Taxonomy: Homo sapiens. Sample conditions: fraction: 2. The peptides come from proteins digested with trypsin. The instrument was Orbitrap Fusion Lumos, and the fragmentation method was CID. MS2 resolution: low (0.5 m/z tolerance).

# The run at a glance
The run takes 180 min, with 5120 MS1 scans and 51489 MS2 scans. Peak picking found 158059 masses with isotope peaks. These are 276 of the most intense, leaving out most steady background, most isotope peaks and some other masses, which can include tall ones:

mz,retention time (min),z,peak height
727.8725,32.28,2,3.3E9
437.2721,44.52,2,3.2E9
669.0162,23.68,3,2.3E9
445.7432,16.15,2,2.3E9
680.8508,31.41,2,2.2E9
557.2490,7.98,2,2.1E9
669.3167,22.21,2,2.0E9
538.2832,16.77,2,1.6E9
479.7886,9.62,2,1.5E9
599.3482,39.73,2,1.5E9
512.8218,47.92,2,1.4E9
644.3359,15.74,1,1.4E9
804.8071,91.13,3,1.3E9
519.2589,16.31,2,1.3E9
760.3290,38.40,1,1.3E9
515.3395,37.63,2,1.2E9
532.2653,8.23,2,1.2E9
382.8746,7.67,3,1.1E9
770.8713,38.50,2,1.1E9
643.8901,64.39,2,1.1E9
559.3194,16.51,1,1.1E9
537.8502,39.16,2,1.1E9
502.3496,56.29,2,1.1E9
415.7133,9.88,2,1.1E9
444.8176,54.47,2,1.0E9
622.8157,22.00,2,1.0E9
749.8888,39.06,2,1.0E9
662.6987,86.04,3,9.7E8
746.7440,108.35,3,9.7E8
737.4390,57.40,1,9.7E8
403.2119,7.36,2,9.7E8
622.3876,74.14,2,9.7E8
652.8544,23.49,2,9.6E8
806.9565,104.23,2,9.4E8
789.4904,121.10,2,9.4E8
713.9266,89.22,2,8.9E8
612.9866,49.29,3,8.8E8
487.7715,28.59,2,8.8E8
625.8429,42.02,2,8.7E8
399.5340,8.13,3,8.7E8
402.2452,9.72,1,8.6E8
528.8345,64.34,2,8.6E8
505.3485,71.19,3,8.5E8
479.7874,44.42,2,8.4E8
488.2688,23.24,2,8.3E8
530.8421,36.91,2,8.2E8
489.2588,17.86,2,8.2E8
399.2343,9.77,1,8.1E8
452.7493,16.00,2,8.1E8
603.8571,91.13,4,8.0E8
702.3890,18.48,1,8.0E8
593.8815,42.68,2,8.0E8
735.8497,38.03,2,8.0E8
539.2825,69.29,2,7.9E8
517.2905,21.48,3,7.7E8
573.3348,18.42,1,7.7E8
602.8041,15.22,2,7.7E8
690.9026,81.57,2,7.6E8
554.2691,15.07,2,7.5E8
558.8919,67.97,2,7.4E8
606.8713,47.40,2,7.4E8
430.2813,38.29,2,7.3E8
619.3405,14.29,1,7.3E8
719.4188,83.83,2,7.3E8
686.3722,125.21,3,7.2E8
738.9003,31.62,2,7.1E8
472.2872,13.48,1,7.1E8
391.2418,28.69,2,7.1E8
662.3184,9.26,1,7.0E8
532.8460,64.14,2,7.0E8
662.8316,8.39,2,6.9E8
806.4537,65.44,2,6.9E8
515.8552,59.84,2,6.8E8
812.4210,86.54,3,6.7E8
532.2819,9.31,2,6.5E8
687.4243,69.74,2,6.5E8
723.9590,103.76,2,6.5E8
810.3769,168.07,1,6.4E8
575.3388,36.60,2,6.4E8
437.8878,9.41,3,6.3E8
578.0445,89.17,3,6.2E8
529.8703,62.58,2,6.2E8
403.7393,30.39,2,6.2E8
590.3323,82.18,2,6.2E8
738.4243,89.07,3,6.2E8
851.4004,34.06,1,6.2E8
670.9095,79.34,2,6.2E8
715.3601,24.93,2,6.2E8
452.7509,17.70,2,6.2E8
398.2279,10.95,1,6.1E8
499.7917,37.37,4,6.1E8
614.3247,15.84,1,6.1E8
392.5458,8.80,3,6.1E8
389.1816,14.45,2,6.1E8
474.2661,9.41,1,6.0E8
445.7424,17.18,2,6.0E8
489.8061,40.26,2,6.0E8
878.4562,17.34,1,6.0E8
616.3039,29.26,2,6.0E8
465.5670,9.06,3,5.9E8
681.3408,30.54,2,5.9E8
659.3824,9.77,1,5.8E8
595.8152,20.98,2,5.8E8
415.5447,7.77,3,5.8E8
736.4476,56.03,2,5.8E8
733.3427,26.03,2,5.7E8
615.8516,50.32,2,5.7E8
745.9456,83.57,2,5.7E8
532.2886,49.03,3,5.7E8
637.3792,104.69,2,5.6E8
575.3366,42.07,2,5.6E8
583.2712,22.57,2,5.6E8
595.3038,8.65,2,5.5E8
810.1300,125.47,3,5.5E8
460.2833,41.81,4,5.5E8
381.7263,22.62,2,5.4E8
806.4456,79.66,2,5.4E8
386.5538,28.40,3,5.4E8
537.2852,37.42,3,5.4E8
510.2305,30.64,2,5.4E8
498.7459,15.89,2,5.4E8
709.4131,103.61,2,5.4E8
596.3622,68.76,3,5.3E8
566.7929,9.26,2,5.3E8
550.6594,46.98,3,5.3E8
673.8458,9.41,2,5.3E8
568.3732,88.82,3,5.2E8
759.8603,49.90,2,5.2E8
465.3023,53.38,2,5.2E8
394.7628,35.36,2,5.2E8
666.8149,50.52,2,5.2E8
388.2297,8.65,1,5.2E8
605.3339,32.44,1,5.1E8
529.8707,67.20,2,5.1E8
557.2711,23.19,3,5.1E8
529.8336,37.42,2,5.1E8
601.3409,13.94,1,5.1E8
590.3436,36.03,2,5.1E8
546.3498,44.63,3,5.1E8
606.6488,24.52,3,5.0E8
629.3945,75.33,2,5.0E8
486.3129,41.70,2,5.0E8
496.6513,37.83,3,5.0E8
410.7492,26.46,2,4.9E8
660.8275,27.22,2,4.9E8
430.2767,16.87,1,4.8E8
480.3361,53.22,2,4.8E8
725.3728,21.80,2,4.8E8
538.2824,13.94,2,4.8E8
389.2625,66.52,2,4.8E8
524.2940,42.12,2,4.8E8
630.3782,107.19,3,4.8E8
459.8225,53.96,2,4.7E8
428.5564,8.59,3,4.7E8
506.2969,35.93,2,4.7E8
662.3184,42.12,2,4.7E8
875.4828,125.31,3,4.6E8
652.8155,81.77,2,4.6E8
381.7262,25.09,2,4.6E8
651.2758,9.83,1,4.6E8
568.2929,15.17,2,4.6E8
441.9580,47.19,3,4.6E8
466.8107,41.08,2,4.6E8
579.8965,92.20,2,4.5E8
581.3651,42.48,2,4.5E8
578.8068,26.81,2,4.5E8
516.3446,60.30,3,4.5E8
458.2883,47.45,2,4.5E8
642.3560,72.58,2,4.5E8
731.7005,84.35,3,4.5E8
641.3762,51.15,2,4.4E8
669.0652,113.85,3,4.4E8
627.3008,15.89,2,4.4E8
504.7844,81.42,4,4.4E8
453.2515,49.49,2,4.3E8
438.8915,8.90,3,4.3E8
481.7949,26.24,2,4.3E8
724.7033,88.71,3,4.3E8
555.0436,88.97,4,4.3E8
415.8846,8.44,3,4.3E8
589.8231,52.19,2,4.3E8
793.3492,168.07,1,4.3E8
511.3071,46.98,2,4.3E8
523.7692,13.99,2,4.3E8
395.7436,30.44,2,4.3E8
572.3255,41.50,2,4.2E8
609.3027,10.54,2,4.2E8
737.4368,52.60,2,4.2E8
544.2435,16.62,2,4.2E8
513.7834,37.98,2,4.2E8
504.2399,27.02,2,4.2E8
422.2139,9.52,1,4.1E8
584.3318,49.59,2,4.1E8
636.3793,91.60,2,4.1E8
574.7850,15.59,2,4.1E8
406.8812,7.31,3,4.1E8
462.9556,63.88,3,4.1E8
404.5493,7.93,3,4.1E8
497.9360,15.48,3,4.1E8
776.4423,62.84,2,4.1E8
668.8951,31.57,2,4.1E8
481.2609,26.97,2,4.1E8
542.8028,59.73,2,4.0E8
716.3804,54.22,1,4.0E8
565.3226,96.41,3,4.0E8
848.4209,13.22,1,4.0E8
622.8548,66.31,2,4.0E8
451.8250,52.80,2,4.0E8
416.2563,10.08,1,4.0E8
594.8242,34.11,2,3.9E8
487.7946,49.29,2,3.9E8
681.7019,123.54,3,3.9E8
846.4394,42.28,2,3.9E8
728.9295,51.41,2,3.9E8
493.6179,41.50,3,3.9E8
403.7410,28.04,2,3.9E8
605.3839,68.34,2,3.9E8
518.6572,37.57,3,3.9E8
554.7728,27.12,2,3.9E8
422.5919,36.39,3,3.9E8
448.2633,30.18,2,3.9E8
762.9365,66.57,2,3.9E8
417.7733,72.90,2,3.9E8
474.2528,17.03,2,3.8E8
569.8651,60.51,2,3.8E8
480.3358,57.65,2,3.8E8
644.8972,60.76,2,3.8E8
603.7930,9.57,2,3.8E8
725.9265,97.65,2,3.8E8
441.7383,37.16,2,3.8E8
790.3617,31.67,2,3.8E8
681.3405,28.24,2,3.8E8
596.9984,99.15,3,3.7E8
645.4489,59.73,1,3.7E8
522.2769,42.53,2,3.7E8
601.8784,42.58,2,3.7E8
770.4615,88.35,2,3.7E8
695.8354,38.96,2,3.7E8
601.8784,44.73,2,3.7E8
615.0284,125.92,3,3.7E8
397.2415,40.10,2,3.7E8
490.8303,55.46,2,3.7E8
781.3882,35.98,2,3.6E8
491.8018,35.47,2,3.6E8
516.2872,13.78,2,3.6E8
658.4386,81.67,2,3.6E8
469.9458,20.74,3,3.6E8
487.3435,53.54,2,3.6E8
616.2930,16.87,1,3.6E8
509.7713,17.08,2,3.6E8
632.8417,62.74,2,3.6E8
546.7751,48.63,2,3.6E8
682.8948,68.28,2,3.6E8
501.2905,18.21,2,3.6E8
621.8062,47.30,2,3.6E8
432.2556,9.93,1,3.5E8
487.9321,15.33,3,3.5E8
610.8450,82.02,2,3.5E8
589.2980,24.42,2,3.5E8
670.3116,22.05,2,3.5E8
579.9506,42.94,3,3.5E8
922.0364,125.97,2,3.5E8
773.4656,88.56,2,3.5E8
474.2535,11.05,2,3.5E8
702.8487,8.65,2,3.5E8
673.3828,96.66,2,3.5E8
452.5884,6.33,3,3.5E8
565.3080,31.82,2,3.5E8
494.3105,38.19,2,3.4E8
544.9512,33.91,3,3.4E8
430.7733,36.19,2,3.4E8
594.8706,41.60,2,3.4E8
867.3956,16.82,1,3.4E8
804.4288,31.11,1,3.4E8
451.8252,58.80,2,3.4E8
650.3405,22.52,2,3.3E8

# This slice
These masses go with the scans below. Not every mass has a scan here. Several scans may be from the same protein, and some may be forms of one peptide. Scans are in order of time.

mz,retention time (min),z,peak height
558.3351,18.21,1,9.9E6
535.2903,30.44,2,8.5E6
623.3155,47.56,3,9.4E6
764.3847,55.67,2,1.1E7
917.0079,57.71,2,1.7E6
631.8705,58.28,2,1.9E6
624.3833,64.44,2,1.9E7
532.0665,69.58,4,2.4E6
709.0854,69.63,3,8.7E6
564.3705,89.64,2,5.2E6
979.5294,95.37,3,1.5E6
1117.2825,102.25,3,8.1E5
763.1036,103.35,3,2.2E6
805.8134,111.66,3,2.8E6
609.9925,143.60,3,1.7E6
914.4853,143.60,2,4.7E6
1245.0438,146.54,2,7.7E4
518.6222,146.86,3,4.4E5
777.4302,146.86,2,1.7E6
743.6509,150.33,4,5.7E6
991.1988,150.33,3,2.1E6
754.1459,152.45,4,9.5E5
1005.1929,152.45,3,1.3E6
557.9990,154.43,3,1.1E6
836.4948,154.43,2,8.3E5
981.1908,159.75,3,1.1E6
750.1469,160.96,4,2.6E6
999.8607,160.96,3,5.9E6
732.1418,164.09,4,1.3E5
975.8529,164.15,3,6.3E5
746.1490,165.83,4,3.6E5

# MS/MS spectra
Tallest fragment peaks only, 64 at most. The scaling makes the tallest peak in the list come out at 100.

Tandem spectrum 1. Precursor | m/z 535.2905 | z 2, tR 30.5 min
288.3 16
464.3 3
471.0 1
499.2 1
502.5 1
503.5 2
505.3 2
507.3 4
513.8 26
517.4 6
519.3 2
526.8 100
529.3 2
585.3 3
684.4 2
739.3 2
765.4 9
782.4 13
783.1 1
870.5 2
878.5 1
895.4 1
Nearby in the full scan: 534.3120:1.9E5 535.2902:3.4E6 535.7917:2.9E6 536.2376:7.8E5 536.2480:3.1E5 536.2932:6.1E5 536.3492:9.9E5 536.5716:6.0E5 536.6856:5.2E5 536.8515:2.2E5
Marked peaks: none
Peptide call: unassigned

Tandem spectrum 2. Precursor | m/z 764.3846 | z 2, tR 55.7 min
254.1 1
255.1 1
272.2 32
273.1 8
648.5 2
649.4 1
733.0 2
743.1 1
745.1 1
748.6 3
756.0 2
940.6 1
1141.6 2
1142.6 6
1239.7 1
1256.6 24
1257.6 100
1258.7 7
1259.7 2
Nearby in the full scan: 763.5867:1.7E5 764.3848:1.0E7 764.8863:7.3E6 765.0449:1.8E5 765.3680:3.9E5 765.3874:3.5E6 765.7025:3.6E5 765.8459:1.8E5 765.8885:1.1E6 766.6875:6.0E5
Marked peaks:
272.2 → y2
648.5 → b4
748.6 → a5
1141.6 → b8
1256.6 → b9
Peptide call: (tmt)-FATVQYSDDPR, 90%

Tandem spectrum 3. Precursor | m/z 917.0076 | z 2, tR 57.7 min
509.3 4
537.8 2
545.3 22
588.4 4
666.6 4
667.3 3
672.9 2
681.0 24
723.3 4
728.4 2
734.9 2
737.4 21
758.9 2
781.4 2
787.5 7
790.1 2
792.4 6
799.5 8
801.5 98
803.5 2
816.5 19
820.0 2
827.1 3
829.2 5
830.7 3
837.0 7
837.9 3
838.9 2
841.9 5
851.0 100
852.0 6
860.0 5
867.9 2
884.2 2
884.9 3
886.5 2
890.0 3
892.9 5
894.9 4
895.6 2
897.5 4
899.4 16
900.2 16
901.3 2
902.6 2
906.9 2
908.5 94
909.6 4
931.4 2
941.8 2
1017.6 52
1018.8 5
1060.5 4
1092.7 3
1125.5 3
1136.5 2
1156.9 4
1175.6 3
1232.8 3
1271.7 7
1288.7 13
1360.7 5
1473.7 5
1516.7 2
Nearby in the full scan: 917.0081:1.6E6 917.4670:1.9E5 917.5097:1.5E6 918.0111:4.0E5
Marked peaks:
545.3 → b3
681.0 → b9^2+
737.4 → b10^2+
799.5 → y8-NH3
801.5 → b11^2+
816.5 → y8
851.0 → b12^2+
902.6 → b4
931.4 → y9
1017.6 → b5
1018.8 → b5 iso1
1175.6 → b7
1232.8 → b8
1271.7 → y10-NH3
1288.7 → y10
1360.7 → b9
1473.7 → b10
Peptide call: (tmt)-SLDK(tmt)DGTGQIQVN, 99%

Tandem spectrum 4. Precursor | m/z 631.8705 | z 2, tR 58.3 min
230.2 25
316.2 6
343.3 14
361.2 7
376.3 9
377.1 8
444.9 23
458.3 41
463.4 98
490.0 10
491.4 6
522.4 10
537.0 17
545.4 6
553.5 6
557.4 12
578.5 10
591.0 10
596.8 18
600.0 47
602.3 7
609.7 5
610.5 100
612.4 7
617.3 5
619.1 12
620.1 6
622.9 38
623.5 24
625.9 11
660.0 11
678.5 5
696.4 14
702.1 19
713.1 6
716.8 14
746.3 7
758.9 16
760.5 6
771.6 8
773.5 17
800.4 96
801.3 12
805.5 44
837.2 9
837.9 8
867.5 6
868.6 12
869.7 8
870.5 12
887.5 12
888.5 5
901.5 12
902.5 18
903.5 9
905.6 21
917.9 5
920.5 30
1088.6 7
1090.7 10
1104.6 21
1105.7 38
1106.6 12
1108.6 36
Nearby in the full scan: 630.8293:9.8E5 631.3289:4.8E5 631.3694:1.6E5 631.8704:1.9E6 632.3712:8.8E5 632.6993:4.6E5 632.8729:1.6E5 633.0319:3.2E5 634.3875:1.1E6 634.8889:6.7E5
Marked peaks:
343.3 → b1
376.3 → y1
458.3 → b2
463.4 → y2
622.9 → parent-H2O^2+
800.4 → b5
801.3 → b5 iso1
805.5 → y5
870.5 → b6-NH3
887.5 → b6
888.5 → b6 iso1
902.5 → y6-H2O
920.5 → y6
Peptide call: (tmt)-LDLNDSK(tmt), 90%

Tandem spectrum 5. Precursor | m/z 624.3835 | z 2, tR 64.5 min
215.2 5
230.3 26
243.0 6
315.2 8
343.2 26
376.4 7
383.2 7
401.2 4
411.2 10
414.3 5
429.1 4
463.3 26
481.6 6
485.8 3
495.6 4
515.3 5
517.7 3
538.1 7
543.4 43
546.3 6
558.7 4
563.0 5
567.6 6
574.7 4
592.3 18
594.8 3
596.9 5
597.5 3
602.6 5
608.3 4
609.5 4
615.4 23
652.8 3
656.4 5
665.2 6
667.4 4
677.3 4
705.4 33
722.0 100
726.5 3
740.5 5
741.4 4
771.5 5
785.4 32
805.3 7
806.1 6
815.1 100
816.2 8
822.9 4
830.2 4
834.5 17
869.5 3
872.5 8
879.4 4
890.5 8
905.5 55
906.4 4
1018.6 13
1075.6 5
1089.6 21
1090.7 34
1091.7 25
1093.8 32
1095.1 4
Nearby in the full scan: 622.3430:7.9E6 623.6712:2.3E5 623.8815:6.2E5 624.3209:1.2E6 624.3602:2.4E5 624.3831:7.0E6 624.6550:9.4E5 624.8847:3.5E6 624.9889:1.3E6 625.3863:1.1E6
Marked peaks:
315.2 → a1
343.2 → b1
376.4 → y1
414.3 → b2
463.3 → y2
515.3 → a3
543.4 → b3
592.3 → y3
615.4 → parent-H2O^2+
656.4 → b4
705.4 → y4
785.4 → b5
834.5 → y5
872.5 → b6
905.5 → y6
906.4 → y6 iso1
Peptide call: (tmt)-IAELESK(tmt), 99%

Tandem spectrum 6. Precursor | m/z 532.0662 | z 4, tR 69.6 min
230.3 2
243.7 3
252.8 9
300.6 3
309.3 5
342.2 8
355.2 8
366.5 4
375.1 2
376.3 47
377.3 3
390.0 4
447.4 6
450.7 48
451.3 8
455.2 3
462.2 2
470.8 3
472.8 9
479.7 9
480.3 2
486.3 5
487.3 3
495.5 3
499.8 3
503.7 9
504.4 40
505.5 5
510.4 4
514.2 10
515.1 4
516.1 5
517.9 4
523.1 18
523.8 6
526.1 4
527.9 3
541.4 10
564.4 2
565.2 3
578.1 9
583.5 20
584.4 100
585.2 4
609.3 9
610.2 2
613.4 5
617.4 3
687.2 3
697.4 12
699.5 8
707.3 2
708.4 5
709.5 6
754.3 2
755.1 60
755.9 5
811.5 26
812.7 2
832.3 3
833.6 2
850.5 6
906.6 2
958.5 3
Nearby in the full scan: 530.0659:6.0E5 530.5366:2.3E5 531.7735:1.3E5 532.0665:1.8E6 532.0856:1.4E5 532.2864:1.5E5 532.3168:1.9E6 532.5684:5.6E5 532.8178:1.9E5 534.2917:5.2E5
Marked peaks:
252.8 → y2^2+
376.3 → y1
377.3 → y1 iso1
450.7 → b4^2+
479.7 → y6^2+
486.3 → y2-H2O
504.4 → y2
505.5 → y2 iso1
584.4 → b7^2+
613.4 → y9^2+
617.4 → y3
697.4 → b9^2+
755.1 → b10^2+
811.5 → b11^2+
958.5 → y6
Peptide call: (tmt)-SEPK(tmt)PGLPEDLQK(tmt), 99%

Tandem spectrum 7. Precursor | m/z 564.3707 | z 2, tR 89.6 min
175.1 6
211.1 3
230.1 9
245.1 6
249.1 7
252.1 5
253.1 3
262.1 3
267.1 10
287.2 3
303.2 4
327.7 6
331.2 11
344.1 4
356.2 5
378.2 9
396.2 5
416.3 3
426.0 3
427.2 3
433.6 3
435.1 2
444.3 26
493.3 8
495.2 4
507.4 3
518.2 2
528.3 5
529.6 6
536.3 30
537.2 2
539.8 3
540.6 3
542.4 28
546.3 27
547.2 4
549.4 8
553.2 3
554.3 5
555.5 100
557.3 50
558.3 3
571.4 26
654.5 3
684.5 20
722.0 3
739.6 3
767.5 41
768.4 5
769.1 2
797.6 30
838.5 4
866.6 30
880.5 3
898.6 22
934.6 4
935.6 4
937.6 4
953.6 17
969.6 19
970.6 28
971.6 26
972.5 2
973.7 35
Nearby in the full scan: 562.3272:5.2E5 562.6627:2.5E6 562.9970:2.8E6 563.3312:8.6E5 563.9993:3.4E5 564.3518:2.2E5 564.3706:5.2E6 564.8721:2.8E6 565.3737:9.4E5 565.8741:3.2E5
Marked peaks:
175.1 → y1
245.1 → y2-NH3
262.1 → y2
303.2 → a1
331.2 → b1
344.1 → y3-NH3
416.3 → a2
444.3 → b2
555.5 → parent-H2O^2+
557.3 → b3
558.3 → b3 iso1
571.4 → y5
654.5 → b4
684.5 → y6
767.5 → b5
768.4 → b5 iso1
797.6 → y7
866.6 → b6
953.6 → b7
Peptide call: (tmt)-TLLPLVSR, 99%

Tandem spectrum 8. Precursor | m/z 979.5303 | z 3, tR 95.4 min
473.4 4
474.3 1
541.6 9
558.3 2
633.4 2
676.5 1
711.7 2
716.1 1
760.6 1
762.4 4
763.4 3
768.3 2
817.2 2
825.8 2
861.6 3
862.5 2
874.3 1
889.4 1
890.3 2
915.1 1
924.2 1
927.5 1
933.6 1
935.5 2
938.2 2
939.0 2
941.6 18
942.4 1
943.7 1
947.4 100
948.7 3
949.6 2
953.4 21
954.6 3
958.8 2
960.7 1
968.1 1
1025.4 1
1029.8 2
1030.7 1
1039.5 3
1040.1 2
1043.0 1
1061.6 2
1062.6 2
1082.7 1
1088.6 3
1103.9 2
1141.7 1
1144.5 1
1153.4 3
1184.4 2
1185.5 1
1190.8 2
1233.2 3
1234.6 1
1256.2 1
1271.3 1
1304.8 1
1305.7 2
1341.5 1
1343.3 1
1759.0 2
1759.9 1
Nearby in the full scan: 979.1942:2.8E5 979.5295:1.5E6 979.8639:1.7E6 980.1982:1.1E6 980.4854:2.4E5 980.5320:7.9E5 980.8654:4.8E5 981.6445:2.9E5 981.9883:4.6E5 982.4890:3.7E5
Marked peaks:
473.4 → y2
474.3 → y2 iso1
541.6 → b7-H3PO4^2+
633.4 → y3
762.4 → y4
768.3 → b12-H3PO4^2+
861.6 → y5
1039.5 → b17-H3PO4^2+
1103.9 → b18-H3PO4^2+
Peptide call: (tmt)-VAASPK(tmt)S(ph)PTAALNESLVEC(cam)PK(tmt), 85%; (tmt)-VAAS(ph)PK(tmt)SPTAALNESLVEC(cam)PK(tmt), 5%
The site of the modification is ambiguous.

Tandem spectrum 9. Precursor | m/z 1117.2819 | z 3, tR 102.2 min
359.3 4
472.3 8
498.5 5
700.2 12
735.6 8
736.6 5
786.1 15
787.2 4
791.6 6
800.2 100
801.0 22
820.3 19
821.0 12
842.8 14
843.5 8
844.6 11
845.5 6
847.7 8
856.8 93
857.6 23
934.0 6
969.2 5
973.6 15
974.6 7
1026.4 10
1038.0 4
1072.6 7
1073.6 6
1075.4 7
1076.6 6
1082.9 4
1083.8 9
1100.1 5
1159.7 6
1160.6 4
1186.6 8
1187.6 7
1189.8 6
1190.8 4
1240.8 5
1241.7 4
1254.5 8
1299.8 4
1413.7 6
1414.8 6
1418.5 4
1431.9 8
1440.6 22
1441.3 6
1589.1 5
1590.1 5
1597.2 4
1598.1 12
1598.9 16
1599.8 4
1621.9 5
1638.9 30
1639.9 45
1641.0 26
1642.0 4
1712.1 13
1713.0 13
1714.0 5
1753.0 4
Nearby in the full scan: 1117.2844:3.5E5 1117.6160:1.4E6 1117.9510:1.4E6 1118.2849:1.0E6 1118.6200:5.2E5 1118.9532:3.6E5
Marked peaks:
359.3 → b1
472.3 → b2
498.5 → y4
700.2 → b8^2+
735.6 → b9^2+
800.2 → b10^2+
820.3 → y16^2+
844.6 → y8
845.5 → y8 iso1
847.7 → b11-H2O^2+
969.2 → b14^2+
973.6 → y9
974.6 → y9 iso1
1026.4 → b15^2+
1072.6 → y10
1082.9 → b16^2+
1186.6 → y11
1187.6 → y11 iso1
1299.8 → y12
1413.7 → y13
1414.8 → y13 iso1
1598.9 → b10
1599.8 → b10 iso1
1621.9 → y16-NH3
1638.9 → y16
1712.1 → b11
1713.0 → b11 iso1
Peptide call: (tmt)-EIPTNK(tmt)QEAEIPGANLNVEGTSTPLLR, 99%

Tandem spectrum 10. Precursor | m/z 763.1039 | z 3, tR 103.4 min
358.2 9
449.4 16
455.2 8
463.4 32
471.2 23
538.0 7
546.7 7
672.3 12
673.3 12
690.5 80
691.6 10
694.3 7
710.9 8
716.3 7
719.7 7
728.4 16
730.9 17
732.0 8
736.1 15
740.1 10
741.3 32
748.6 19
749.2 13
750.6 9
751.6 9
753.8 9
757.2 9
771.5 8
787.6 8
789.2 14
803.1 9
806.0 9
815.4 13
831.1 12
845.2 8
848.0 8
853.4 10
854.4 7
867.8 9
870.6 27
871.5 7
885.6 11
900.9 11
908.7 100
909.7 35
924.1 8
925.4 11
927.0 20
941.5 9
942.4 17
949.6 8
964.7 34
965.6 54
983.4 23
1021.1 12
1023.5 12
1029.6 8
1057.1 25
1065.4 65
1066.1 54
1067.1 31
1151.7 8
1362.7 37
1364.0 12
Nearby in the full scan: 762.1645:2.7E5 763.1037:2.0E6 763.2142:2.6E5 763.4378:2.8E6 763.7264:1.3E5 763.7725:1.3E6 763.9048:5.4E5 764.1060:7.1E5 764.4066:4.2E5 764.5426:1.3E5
Marked peaks:
358.2 → b1
455.2 → y7^2+
463.4 → b4^2+
471.2 → b2
690.5 → b8^2+
741.3 → b9^2+
757.2 → parent-H2O^3+
870.6 → b11^2+
925.4 → b4
927.0 → b12^2+
965.6 → y14^2+
983.4 → b13^2+
1023.5 → y8
1057.1 → b14^2+
1151.7 → y9
1362.7 → y11
Peptide call: (tmt)-QLPK(tmt)PNQDTMQILFR, 99%

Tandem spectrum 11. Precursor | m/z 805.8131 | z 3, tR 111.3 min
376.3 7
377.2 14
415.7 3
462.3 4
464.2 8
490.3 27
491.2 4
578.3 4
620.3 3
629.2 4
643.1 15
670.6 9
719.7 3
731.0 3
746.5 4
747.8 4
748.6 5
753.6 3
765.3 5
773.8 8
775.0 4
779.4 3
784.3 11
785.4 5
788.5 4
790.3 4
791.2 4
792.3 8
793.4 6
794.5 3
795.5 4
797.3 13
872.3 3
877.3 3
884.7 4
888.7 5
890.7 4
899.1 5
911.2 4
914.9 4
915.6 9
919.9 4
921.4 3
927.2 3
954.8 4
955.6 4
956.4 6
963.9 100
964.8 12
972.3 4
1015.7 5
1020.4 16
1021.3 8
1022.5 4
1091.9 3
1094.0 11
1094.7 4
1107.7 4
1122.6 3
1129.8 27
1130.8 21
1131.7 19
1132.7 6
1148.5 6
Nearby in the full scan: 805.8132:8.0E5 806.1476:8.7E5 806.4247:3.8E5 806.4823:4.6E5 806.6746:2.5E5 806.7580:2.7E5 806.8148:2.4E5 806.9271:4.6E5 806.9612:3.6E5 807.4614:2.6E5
Marked peaks:
376.3 → y1
377.2 → b1
462.3 → a2
490.3 → b2
491.2 → b2 iso1
643.1 → b7^2+
795.5 → b5-H2O
921.4 → y6
963.9 → y13^2+ or b13^2+
1020.4 → y14^2+
Peptide call: (tmt)-FLPPENK(tmt)PLETAMLK(tmt), 99%

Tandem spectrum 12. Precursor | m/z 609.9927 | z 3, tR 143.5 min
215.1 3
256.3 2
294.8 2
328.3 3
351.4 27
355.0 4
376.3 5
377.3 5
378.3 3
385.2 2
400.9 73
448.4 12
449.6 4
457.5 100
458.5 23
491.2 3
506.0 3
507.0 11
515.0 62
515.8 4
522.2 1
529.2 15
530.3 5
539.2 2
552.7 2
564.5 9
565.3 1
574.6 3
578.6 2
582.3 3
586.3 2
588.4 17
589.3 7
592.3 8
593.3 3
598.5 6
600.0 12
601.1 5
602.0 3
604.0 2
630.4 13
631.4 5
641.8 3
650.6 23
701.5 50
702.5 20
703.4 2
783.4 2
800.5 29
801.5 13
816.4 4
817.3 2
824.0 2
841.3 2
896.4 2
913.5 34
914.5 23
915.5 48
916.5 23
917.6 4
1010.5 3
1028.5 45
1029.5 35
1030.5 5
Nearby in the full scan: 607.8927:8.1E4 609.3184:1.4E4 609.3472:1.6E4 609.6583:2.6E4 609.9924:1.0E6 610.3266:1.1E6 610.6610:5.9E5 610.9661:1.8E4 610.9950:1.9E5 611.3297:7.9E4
Marked peaks:
351.4 → b4^2+
400.9 → b5^2+
448.4 → y7-H2O^2+
457.5 → y7^2+
507.0 → b7^2+
515.0 → y8^2+
529.2 → y4
530.3 → y4 iso1
564.5 → y9^2+
588.4 → b3
589.3 → b3 iso1
600.0 → b8^2+
630.4 → y5
631.4 → y5 iso1
650.6 → b9^2+
701.5 → b4
702.5 → b4 iso1
800.5 → b5
801.5 → b5 iso1
816.4 → y6
817.3 → y6 iso1
913.5 → y7
914.5 → y7 iso1
915.5 → b6
916.5 → b6 iso1
1010.5 → y8-H2O
1028.5 → y8
1029.5 → y8 iso1
Peptide call: (tmt)-FPNLVDPWTPHLY, 99%

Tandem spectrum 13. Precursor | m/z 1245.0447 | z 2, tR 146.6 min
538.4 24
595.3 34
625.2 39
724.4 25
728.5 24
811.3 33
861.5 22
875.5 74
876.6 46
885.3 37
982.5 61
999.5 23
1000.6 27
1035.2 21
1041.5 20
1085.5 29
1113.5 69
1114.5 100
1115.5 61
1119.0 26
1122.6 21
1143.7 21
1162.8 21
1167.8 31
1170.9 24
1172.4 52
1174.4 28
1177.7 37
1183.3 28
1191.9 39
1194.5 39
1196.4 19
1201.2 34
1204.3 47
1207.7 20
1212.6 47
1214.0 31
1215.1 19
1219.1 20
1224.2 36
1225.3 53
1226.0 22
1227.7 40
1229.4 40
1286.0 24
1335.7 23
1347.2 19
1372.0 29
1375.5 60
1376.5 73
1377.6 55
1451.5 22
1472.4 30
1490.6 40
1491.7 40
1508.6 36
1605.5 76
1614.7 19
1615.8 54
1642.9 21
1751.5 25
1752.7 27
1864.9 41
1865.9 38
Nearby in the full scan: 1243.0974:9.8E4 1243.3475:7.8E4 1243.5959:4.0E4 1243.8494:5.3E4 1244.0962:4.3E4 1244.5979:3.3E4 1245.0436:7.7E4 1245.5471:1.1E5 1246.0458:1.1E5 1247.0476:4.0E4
Marked peaks:
538.4 → y4
595.3 → b3
625.2 → y5
724.4 → b4
811.3 → b5
885.3 → y7
982.5 → b7
999.5 → y8
1085.5 → a8
1113.5 → b8
1114.5 → y9
1115.5 → y9 iso1
1375.5 → b10
1376.5 → y11
1377.6 → y11 iso1
1490.6 → b11
1491.7 → b11 iso1
1864.9 → b14
1865.9 → b14 iso1
Peptide call: (tmt)-YSDESGNMDFDNFISC(triox)LVR, 75%; (tmt)-YSDESGNMFDDNFISC(triox)LVR, 5%
Two adjacent residues could be the other way round.

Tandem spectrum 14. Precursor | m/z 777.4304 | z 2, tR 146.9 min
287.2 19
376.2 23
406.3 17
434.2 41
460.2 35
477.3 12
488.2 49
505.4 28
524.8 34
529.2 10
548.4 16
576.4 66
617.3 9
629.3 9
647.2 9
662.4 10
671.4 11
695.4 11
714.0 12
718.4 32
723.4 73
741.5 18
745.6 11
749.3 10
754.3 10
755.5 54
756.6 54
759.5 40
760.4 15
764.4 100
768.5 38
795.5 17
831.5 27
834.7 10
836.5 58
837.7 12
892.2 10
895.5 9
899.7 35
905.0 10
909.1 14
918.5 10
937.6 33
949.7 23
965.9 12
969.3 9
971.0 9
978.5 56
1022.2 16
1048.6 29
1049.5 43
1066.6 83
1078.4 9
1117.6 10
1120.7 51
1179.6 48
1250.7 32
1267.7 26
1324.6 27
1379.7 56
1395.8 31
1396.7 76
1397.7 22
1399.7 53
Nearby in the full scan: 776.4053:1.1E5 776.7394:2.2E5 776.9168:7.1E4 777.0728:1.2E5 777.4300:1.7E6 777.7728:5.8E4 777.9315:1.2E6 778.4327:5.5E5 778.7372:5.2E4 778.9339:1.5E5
Marked peaks:
287.2 → b1
406.3 → a2
434.2 → b2
477.3 → a3
488.2 → y4
505.4 → b3
548.4 → a4
576.4 → b4
617.3 → y5
695.4 → a5
718.4 → y6
723.4 → b5
768.5 → parent-H2O^2+
831.5 → y7
836.5 → b6
937.6 → b7
978.5 → y8
1048.6 → b8-H2O
1049.5 → y9
1066.6 → b8
1120.7 → y10
1179.6 → b9
1250.7 → b10
1267.7 → y11
1379.7 → b11
Peptide call: (tmt)-GFAAFLTELAER, 99%

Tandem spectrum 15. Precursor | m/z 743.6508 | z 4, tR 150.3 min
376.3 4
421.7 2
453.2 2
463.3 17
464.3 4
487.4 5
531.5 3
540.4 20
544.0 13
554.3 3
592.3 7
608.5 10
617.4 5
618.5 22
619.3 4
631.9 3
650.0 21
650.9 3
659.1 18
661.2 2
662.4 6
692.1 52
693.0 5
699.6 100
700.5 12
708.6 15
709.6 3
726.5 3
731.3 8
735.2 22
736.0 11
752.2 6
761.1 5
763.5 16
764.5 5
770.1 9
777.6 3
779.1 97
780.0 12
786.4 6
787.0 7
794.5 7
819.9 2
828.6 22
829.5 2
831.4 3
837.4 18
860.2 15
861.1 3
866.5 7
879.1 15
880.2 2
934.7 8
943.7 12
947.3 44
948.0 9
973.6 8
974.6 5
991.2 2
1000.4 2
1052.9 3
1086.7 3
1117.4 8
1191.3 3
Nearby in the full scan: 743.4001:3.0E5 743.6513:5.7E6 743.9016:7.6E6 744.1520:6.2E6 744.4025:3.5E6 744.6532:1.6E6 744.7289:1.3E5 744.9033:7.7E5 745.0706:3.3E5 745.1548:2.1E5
Marked peaks:
376.3 → y1
463.3 → y2
464.3 → y2 iso1
540.4 → y7^2+
544.0 → b8^2+
592.3 → y3
608.5 → b9^2+
618.5 → y8^2+
659.1 → b10^2+
662.4 → b4
692.1 → y9^2+
699.6 → b11-H2O^2+
708.6 → b11^2+
752.2 → b12^2+
763.5 → b5
764.5 → b5 iso1
770.1 → y11-H2O^2+
779.1 → y11^2+
828.6 → y12^2+
860.2 → b14-H2O^2+ or b6
879.1 → y13^2+
934.7 → y14-H2O^2+
943.7 → y14^2+
947.3 → b15^2+
973.6 → b7
974.6 → b7 iso1
1086.7 → b8
1117.4 → b18^2+
Peptide call: (tmt)-GEFVTPLLETVSSFRPNEFESK(tmt), 99%

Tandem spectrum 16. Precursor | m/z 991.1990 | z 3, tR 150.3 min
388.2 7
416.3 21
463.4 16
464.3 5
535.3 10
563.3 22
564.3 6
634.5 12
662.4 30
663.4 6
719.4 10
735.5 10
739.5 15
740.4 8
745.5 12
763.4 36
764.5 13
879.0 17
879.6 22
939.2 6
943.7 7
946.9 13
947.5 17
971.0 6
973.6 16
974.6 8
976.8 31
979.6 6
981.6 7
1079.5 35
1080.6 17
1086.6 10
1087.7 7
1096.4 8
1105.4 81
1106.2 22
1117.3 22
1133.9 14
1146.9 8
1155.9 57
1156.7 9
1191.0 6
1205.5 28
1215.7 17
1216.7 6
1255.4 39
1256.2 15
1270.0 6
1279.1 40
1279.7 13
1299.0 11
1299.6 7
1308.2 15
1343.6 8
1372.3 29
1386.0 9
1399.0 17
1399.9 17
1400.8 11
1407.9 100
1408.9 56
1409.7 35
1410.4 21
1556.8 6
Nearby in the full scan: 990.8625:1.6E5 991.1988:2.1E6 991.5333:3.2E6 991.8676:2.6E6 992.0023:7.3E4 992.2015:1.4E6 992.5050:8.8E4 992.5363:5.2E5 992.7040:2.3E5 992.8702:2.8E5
Same neutral mass as scan 15, in a different charge state and at about the same time. Shared peaks include scan 15's b5, b7, b8, b15^2+, b18^2+, y2, y13^2+ and y14^2+.
Marked peaks:
388.2 → a2
416.3 → b2
463.4 → y2
464.3 → y2 iso1
535.3 → a3
563.3 → b3
564.3 → b3 iso1
662.4 → b4
663.4 → b4 iso1
735.5 → a5 or y10^2+
739.5 → y4
740.4 → y4 iso1
745.5 → b5-H2O
763.4 → b5
764.5 → b5 iso1
879.0 → y13^2+
943.7 → y14^2+
947.5 → b15^2+
973.6 → b7
974.6 → b7 iso1
1079.5 → y7
1080.6 → y7 iso1
1086.6 → b8
1087.7 → b8 iso1
1105.4 → y17^2+
1117.3 → b18^2+
1155.9 → y18^2+
1191.0 → b19^2+
1205.5 → y19^2+
1215.7 → b9
1216.7 → b9 iso1
1255.4 → b20^2+
1279.1 → y20^2+
1299.0 → b21^2+
1556.8 → y11
Peptide call: (tmt)-GEFVTPLLETVSSFRPNEFESK(tmt), 99%

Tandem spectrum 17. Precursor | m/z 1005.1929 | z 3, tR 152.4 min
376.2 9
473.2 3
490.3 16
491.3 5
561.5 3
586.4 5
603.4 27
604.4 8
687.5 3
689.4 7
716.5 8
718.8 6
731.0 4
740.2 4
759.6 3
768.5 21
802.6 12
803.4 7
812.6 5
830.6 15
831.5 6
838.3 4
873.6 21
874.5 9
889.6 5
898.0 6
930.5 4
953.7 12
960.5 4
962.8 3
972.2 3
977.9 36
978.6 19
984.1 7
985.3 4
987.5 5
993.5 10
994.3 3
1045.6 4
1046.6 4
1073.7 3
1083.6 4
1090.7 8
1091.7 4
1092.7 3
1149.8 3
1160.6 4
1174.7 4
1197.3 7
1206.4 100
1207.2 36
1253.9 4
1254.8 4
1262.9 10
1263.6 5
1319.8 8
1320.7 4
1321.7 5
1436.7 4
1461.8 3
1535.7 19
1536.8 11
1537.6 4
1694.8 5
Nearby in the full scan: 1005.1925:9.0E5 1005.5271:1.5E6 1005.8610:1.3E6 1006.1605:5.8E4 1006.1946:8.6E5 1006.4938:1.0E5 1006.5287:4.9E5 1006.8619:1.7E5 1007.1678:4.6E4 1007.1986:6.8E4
Marked peaks:
376.2 → y1
490.3 → y2 or b2
561.5 → b3
586.4 → y3-NH3
603.4 → y3
604.4 → y3 iso1
689.4 → b4
716.5 → y4
718.8 → b11^2+
731.0 → y11-H2O^2+
768.5 → b12^2+
802.6 → b5
803.4 → b5 iso1
812.6 → y5-H2O
830.6 → y5
831.5 → y5 iso1
873.6 → b6
874.5 → b6 iso1
898.0 → b15^2+
930.5 → b7
953.7 → b16-H2O^2+
960.5 → y6-NH3
1045.6 → b8
1073.7 → y7-NH3
1083.6 → b18-H2O^2+
1090.7 → y7
1091.7 → y7 iso1
1160.6 → b9
1197.3 → b20-H2O^2+
1206.4 → b20^2+
1262.9 → y21^2+ or b21^2+
1319.8 → b22^2+
1436.7 → b11
1461.8 → y11-NH3
1535.7 → b12
1536.8 → b12 iso1
Peptide call: (tmt)-LFAQLAGDDM(ox)EVSATELM(ox)NILNK(tmt), 99%

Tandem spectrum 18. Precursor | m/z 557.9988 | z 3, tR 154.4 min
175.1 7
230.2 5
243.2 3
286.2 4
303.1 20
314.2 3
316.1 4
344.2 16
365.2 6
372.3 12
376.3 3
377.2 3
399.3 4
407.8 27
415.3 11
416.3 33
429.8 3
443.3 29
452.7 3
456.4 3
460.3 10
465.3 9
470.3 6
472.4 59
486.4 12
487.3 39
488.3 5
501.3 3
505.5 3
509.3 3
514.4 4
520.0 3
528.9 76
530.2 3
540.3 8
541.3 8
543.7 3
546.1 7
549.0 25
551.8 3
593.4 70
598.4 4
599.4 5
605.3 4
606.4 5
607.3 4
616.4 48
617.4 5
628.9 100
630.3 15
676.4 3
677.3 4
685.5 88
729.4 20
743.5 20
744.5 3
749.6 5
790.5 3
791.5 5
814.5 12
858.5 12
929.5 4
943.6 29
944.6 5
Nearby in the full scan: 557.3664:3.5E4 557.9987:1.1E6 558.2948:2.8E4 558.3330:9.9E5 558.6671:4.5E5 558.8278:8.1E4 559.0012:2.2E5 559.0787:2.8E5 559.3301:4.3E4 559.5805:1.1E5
Marked peaks:
175.1 → y1
286.2 → y2-NH3
303.1 → y2
365.2 → y6^2+
372.3 → b5^2+
407.8 → b6^2+
416.3 → y3
429.8 → y7^2+
465.3 → y8^2+
472.4 → b7^2+
487.3 → y4
488.3 → y4 iso1
528.9 → b8^2+
593.4 → b9^2+
598.4 → y5-H2O
616.4 → y5
617.4 → y5 iso1
628.9 → b10^2+
630.3 → b4
685.5 → b11^2+
729.4 → y6
743.5 → b5
744.5 → b5 iso1
749.6 → b12^2+
814.5 → b6
858.5 → y7
929.5 → y8
943.6 → b7
944.6 → b7 iso1
Peptide call: (tmt)-ISSLLAELEAIQR, 99%

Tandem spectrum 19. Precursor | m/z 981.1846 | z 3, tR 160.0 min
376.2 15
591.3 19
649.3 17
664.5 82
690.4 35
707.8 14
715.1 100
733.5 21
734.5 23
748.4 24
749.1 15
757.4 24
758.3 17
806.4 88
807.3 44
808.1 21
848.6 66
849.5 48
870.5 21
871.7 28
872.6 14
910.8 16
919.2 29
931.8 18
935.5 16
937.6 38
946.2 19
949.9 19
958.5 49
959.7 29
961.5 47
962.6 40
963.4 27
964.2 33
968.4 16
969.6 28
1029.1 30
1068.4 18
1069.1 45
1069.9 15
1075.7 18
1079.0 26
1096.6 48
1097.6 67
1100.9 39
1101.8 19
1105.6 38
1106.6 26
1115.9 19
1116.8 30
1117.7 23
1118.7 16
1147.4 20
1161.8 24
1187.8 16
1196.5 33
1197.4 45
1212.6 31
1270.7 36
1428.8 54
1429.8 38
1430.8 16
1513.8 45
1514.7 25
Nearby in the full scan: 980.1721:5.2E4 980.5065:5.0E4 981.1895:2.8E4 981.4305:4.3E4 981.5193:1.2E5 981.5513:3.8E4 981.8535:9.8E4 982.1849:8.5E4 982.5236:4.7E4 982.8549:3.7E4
Marked peaks:
649.3 → y5
715.1 → y12^2+
748.4 → y6
757.4 → b12^2+
806.4 → b5
807.3 → b5 iso1
919.2 → b15^2+
958.5 → y8
959.7 → y8 iso1
1069.1 → y19^2+
1097.6 → b18^2+
1105.6 → y9
1106.6 → y9 iso1
1147.4 → b19^2+
1428.8 → y12
1429.8 → y12 iso1
1513.8 → b12
1514.7 → b12 iso1
Peptide call: (tmt)-ESTC(cam)VPPNNVSVPLLM(ox)PLVTLMER, 90%

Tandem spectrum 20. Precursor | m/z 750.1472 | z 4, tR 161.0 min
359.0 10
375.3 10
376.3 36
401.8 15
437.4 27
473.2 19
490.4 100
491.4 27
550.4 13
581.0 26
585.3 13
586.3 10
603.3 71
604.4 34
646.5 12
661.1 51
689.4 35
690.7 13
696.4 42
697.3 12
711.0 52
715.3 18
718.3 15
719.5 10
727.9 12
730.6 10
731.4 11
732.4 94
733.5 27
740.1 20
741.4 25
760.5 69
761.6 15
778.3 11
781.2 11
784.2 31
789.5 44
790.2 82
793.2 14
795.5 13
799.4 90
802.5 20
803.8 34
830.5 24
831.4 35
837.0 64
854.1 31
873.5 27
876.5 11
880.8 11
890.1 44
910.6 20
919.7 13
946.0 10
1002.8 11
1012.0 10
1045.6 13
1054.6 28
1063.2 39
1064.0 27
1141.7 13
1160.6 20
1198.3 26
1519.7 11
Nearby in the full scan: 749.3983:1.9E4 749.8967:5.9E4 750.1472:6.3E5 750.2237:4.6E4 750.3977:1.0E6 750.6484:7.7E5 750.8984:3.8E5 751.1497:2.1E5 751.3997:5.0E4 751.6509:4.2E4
Relative to scan 17, the neutral mass is about 16.00 Da lighter. The peaks in common include scan 17's b4, b5, b6, b8, b9, y1, y3 and y5. Moved by the same mass, divided by the ion's charge: that scan's b11^2+ to 711.0, b12 to 1519.7, b12^2+ to 760.5, b15^2+ to 890.1, b20^2+ to 1198.3.
Marked peaks:
376.3 → y1
437.4 → b6^2+
490.4 → y2 or b2
581.0 → b9^2+
585.3 → y3-H2O
603.3 → y3
604.4 → y3 iso1
646.5 → b10^2+
661.1 → y9^2+
689.4 → b4
696.4 → y10^2+
711.0 → b11^2+
740.1 → y11^2+
760.5 → b12^2+
789.5 → y12^2+
802.5 → b5
803.8 → b13^2+
830.5 → y5
854.1 → y13^2+
873.5 → b6
890.1 → b15^2+
910.6 → y14-H2O^2+
919.7 → y14^2+
1045.6 → b8
1063.2 → y17^2+
1141.7 → b19^2+
1160.6 → b9
1198.3 → b20^2+
1519.7 → b12
Peptide call: (tmt)-LFAQLAGDDMEVSATELM(ox)NILNK(tmt), 99%

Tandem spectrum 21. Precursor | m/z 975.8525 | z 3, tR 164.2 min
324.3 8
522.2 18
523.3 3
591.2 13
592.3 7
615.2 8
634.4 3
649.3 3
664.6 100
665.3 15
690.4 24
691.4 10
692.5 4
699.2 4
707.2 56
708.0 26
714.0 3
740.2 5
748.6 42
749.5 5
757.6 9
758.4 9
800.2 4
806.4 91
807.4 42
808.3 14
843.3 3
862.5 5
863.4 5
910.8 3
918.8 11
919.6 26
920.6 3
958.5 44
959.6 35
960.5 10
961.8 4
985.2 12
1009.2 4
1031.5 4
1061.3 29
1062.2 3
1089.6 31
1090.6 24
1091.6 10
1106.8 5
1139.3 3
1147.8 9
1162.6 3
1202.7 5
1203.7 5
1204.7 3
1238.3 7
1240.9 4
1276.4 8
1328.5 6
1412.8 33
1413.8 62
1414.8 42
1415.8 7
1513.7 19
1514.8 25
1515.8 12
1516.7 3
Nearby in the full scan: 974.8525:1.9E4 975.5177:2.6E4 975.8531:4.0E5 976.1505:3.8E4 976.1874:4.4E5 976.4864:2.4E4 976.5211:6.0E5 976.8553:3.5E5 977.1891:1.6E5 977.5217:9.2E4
Relative to scan 19, the neutral mass is about 16.00 Da lighter. The peaks in common include that scan's b12, b12^2+, b15^2+, y5 and y8. Moved by the same mass, divided by the ion's charge: scan 19's b19^2+ to 1139.3, y9 to 1089.6, y12 to 1412.8, y12^2+ to 707.2.
Marked peaks:
649.3 → y5
664.6 → b10^2+
707.2 → y12^2+
748.6 → b12-H2O^2+ or y6
757.6 → b12^2+
800.2 → y14^2+
806.4 → b5 or b13^2+
862.5 → b14^2+
918.8 → b15^2+
958.5 → y8
1089.6 → y9
1090.6 → y9 iso1
1139.3 → b19^2+
1202.7 → y10
1240.9 → y22^2+
1412.8 → y12
1513.7 → b12
Peptide call: (tmt)-ESTC(cam)VPPNNVSVPLLMPLVTLMER, 90%

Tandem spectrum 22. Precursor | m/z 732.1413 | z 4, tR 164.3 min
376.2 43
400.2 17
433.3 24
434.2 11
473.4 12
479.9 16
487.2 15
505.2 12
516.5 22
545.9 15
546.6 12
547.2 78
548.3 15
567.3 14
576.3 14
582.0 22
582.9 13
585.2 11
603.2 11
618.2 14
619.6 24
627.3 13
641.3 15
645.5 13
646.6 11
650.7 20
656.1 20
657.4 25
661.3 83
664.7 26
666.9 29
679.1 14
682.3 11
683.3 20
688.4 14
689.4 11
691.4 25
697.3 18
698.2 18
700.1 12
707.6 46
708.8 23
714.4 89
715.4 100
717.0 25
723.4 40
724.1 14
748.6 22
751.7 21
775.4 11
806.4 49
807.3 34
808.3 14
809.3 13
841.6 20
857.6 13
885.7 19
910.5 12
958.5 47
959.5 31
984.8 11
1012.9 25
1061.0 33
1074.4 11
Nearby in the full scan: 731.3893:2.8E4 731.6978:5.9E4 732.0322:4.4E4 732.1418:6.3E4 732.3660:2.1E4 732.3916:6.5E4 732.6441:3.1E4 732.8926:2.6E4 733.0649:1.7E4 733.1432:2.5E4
Against scan 19, this peptide measures about 16.00 Da lighter. Recurring here: that scan's b5 and y8. Shifted by that mass, divided by the ion's charge: that scan's y19^2+ to 1061.0.
Marked peaks:
547.2 → b3
748.6 → y6 or b12-H2O^2+
806.4 → b5
958.5 → y8
959.5 → y8 iso1
984.8 → b16^2+
1061.0 → y19^2+
Peptide call: (tmt)-ESTC(cam)VPPNNVSVPLLMPLVTLMER, 90%

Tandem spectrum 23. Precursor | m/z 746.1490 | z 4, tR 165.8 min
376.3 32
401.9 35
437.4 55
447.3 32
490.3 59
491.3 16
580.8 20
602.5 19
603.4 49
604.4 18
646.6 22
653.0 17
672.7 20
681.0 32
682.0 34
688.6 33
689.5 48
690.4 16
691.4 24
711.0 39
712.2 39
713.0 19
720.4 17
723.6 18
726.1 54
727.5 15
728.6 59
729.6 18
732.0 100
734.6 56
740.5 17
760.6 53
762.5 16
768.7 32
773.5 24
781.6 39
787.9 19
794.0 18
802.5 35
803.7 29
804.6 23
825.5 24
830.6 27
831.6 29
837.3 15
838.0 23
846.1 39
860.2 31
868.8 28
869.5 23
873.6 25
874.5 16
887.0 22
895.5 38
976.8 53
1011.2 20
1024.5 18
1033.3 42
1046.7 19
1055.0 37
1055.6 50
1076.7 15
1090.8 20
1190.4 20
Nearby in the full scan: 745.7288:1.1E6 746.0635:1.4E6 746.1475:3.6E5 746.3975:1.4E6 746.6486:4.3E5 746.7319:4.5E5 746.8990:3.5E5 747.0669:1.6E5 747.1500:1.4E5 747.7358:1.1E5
Relative to scan 20, the neutral mass is about 15.99 Da lighter. Shared peaks include that scan's b4, b5, b6, b11^2+, b12^2+, y1, y3 and y5. Moved by the same mass, divided by the ion's charge: scan 20's b20^2+ to 1190.4, y9^2+ to 653.0, y10^2+ to 688.6, y11^2+ to 732.0, y12^2+ to 781.6.
Marked peaks:
376.3 → y1
490.3 → y2 or b2
602.5 → y8^2+
603.4 → y3
604.4 → y3 iso1
653.0 → y9^2+
688.6 → y10^2+
689.5 → b4
690.4 → b4 iso1
711.0 → b11^2+
732.0 → y11^2+
760.6 → b12^2+
781.6 → y12^2+
802.5 → b5
830.6 → y5
846.1 → y13^2+
873.6 → b6
874.5 → b6 iso1
1011.2 → b17^2+
1055.0 → y17^2+
1076.7 → b18^2+
1090.8 → y18^2+
1190.4 → b20^2+
Peptide call: (tmt)-LFAQLAGDDMEVSATELMNILNK(tmt), 99%

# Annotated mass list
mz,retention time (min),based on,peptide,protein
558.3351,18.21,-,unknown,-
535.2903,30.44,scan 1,unknown,-
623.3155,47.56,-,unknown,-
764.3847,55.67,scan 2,(tmt)-FATVQYSDDPR,COL7A1
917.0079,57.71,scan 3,(tmt)-SLDK(tmt)DGTGQIQVN,CAPNS1
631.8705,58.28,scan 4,(tmt)-LDLNDSK(tmt),ARHGAP12
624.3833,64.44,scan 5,(tmt)-IAELESK(tmt),CEP55
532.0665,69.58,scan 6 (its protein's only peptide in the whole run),(tmt)-SEPK(tmt)PGLPEDLQK(tmt),CMSS1 (rests on one peptide)
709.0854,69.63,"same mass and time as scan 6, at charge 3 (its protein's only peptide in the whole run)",(tmt)-SEPK(tmt)PGLPEDLQK(tmt),CMSS1 (rests on one peptide)
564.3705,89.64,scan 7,(tmt)-TLLPLVSR,COL7A1
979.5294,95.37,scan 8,(tmt)-VAASPK(tmt)S(ph)PTAALNESLVEC(cam)PK(tmt) (site uncertain),CEP55
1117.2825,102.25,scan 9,(tmt)-EIPTNK(tmt)QEAEIPGANLNVEGTSTPLLR,TTF2
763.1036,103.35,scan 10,(tmt)-QLPK(tmt)PNQDTMQILFR,ARHGAP12
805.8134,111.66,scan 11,(tmt)-FLPPENK(tmt)PLETAMLK(tmt),BCAR3
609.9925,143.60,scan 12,(tmt)-FPNLVDPWTPHLY,NCAPD2
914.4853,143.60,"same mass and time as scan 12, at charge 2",(tmt)-FPNLVDPWTPHLY,NCAPD2
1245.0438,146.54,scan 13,(tmt)-YSDESGNMDFDNFISC(triox)LVR (uncertain),"CAPNS1, if the peptide is right"
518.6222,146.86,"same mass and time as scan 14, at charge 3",(tmt)-GFAAFLTELAER,NCAPD2
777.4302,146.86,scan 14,(tmt)-GFAAFLTELAER,NCAPD2
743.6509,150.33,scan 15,(tmt)-GEFVTPLLETVSSFRPNEFESK(tmt),BCAR3
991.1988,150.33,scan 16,(tmt)-GEFVTPLLETVSSFRPNEFESK(tmt),BCAR3
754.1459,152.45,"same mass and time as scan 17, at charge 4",(tmt)-LFAQLAGDDM(ox)EVSATELM(ox)NILNK(tmt),CAPNS1
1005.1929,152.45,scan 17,(tmt)-LFAQLAGDDM(ox)EVSATELM(ox)NILNK(tmt),CAPNS1
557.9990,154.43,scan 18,(tmt)-ISSLLAELEAIQR,TTF2
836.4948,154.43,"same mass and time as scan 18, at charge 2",(tmt)-ISSLLAELEAIQR,TTF2
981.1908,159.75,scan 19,(tmt)-ESTC(cam)VPPNNVSVPLLM(ox)PLVTLMER,BCAR3
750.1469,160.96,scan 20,(tmt)-LFAQLAGDDMEVSATELM(ox)NILNK(tmt),CAPNS1
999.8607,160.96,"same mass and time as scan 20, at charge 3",(tmt)-LFAQLAGDDMEVSATELM(ox)NILNK(tmt),CAPNS1
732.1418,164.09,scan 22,(tmt)-ESTC(cam)VPPNNVSVPLLMPLVTLMER,BCAR3
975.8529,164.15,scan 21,(tmt)-ESTC(cam)VPPNNVSVPLLMPLVTLMER,BCAR3
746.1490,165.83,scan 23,(tmt)-LFAQLAGDDMEVSATELMNILNK(tmt),CAPNS1

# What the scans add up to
- Scans 2 and 7: 2 peptides of Collagen alpha-1(VII) chain (COL7A1, Q02388). These scans cover residues 79-89 and 206-213 of its 2944 residues.
- Scans 3, 17, 20 and 23: 2 peptides of Calpain small subunit 1 (CAPNS1, P04632). These scans cover residues 104-126 and 245-257 of its 268 residues. Scan 13 may belong here too.
- Scans 4 and 10: 2 peptides of Rho GTPase-activating protein 12 (ARHGAP12, Q8IWW6). These scans cover residues 713-719 and 771-785 of its 846 residues.
- Scans 5 and 8: 2 peptides of Centrosomal protein of 55 kDa (CEP55, Q53EZ4). These scans cover residues 139-145 and 422-442 of its 464 residues.
- Scans 9 and 18: 2 peptides of Transcription termination factor 2 (TTF2, Q9UNY4). These scans cover residues 702-728 and 993-1005 of its 1162 residues.
- Scans 11, 15, 16, 19, 21 and 22: 3 peptides of Breast cancer anti-estrogen resistance protein 3 (BCAR3, O75815). These scans cover residues 502-538 and 696-719 of its 825 residues.
- Scans 12 and 14: 2 peptides of Condensin complex subunit 1 (NCAPD2, Q15021). These scans cover residues 299-310 and 1086-1098 of its 1401 residues.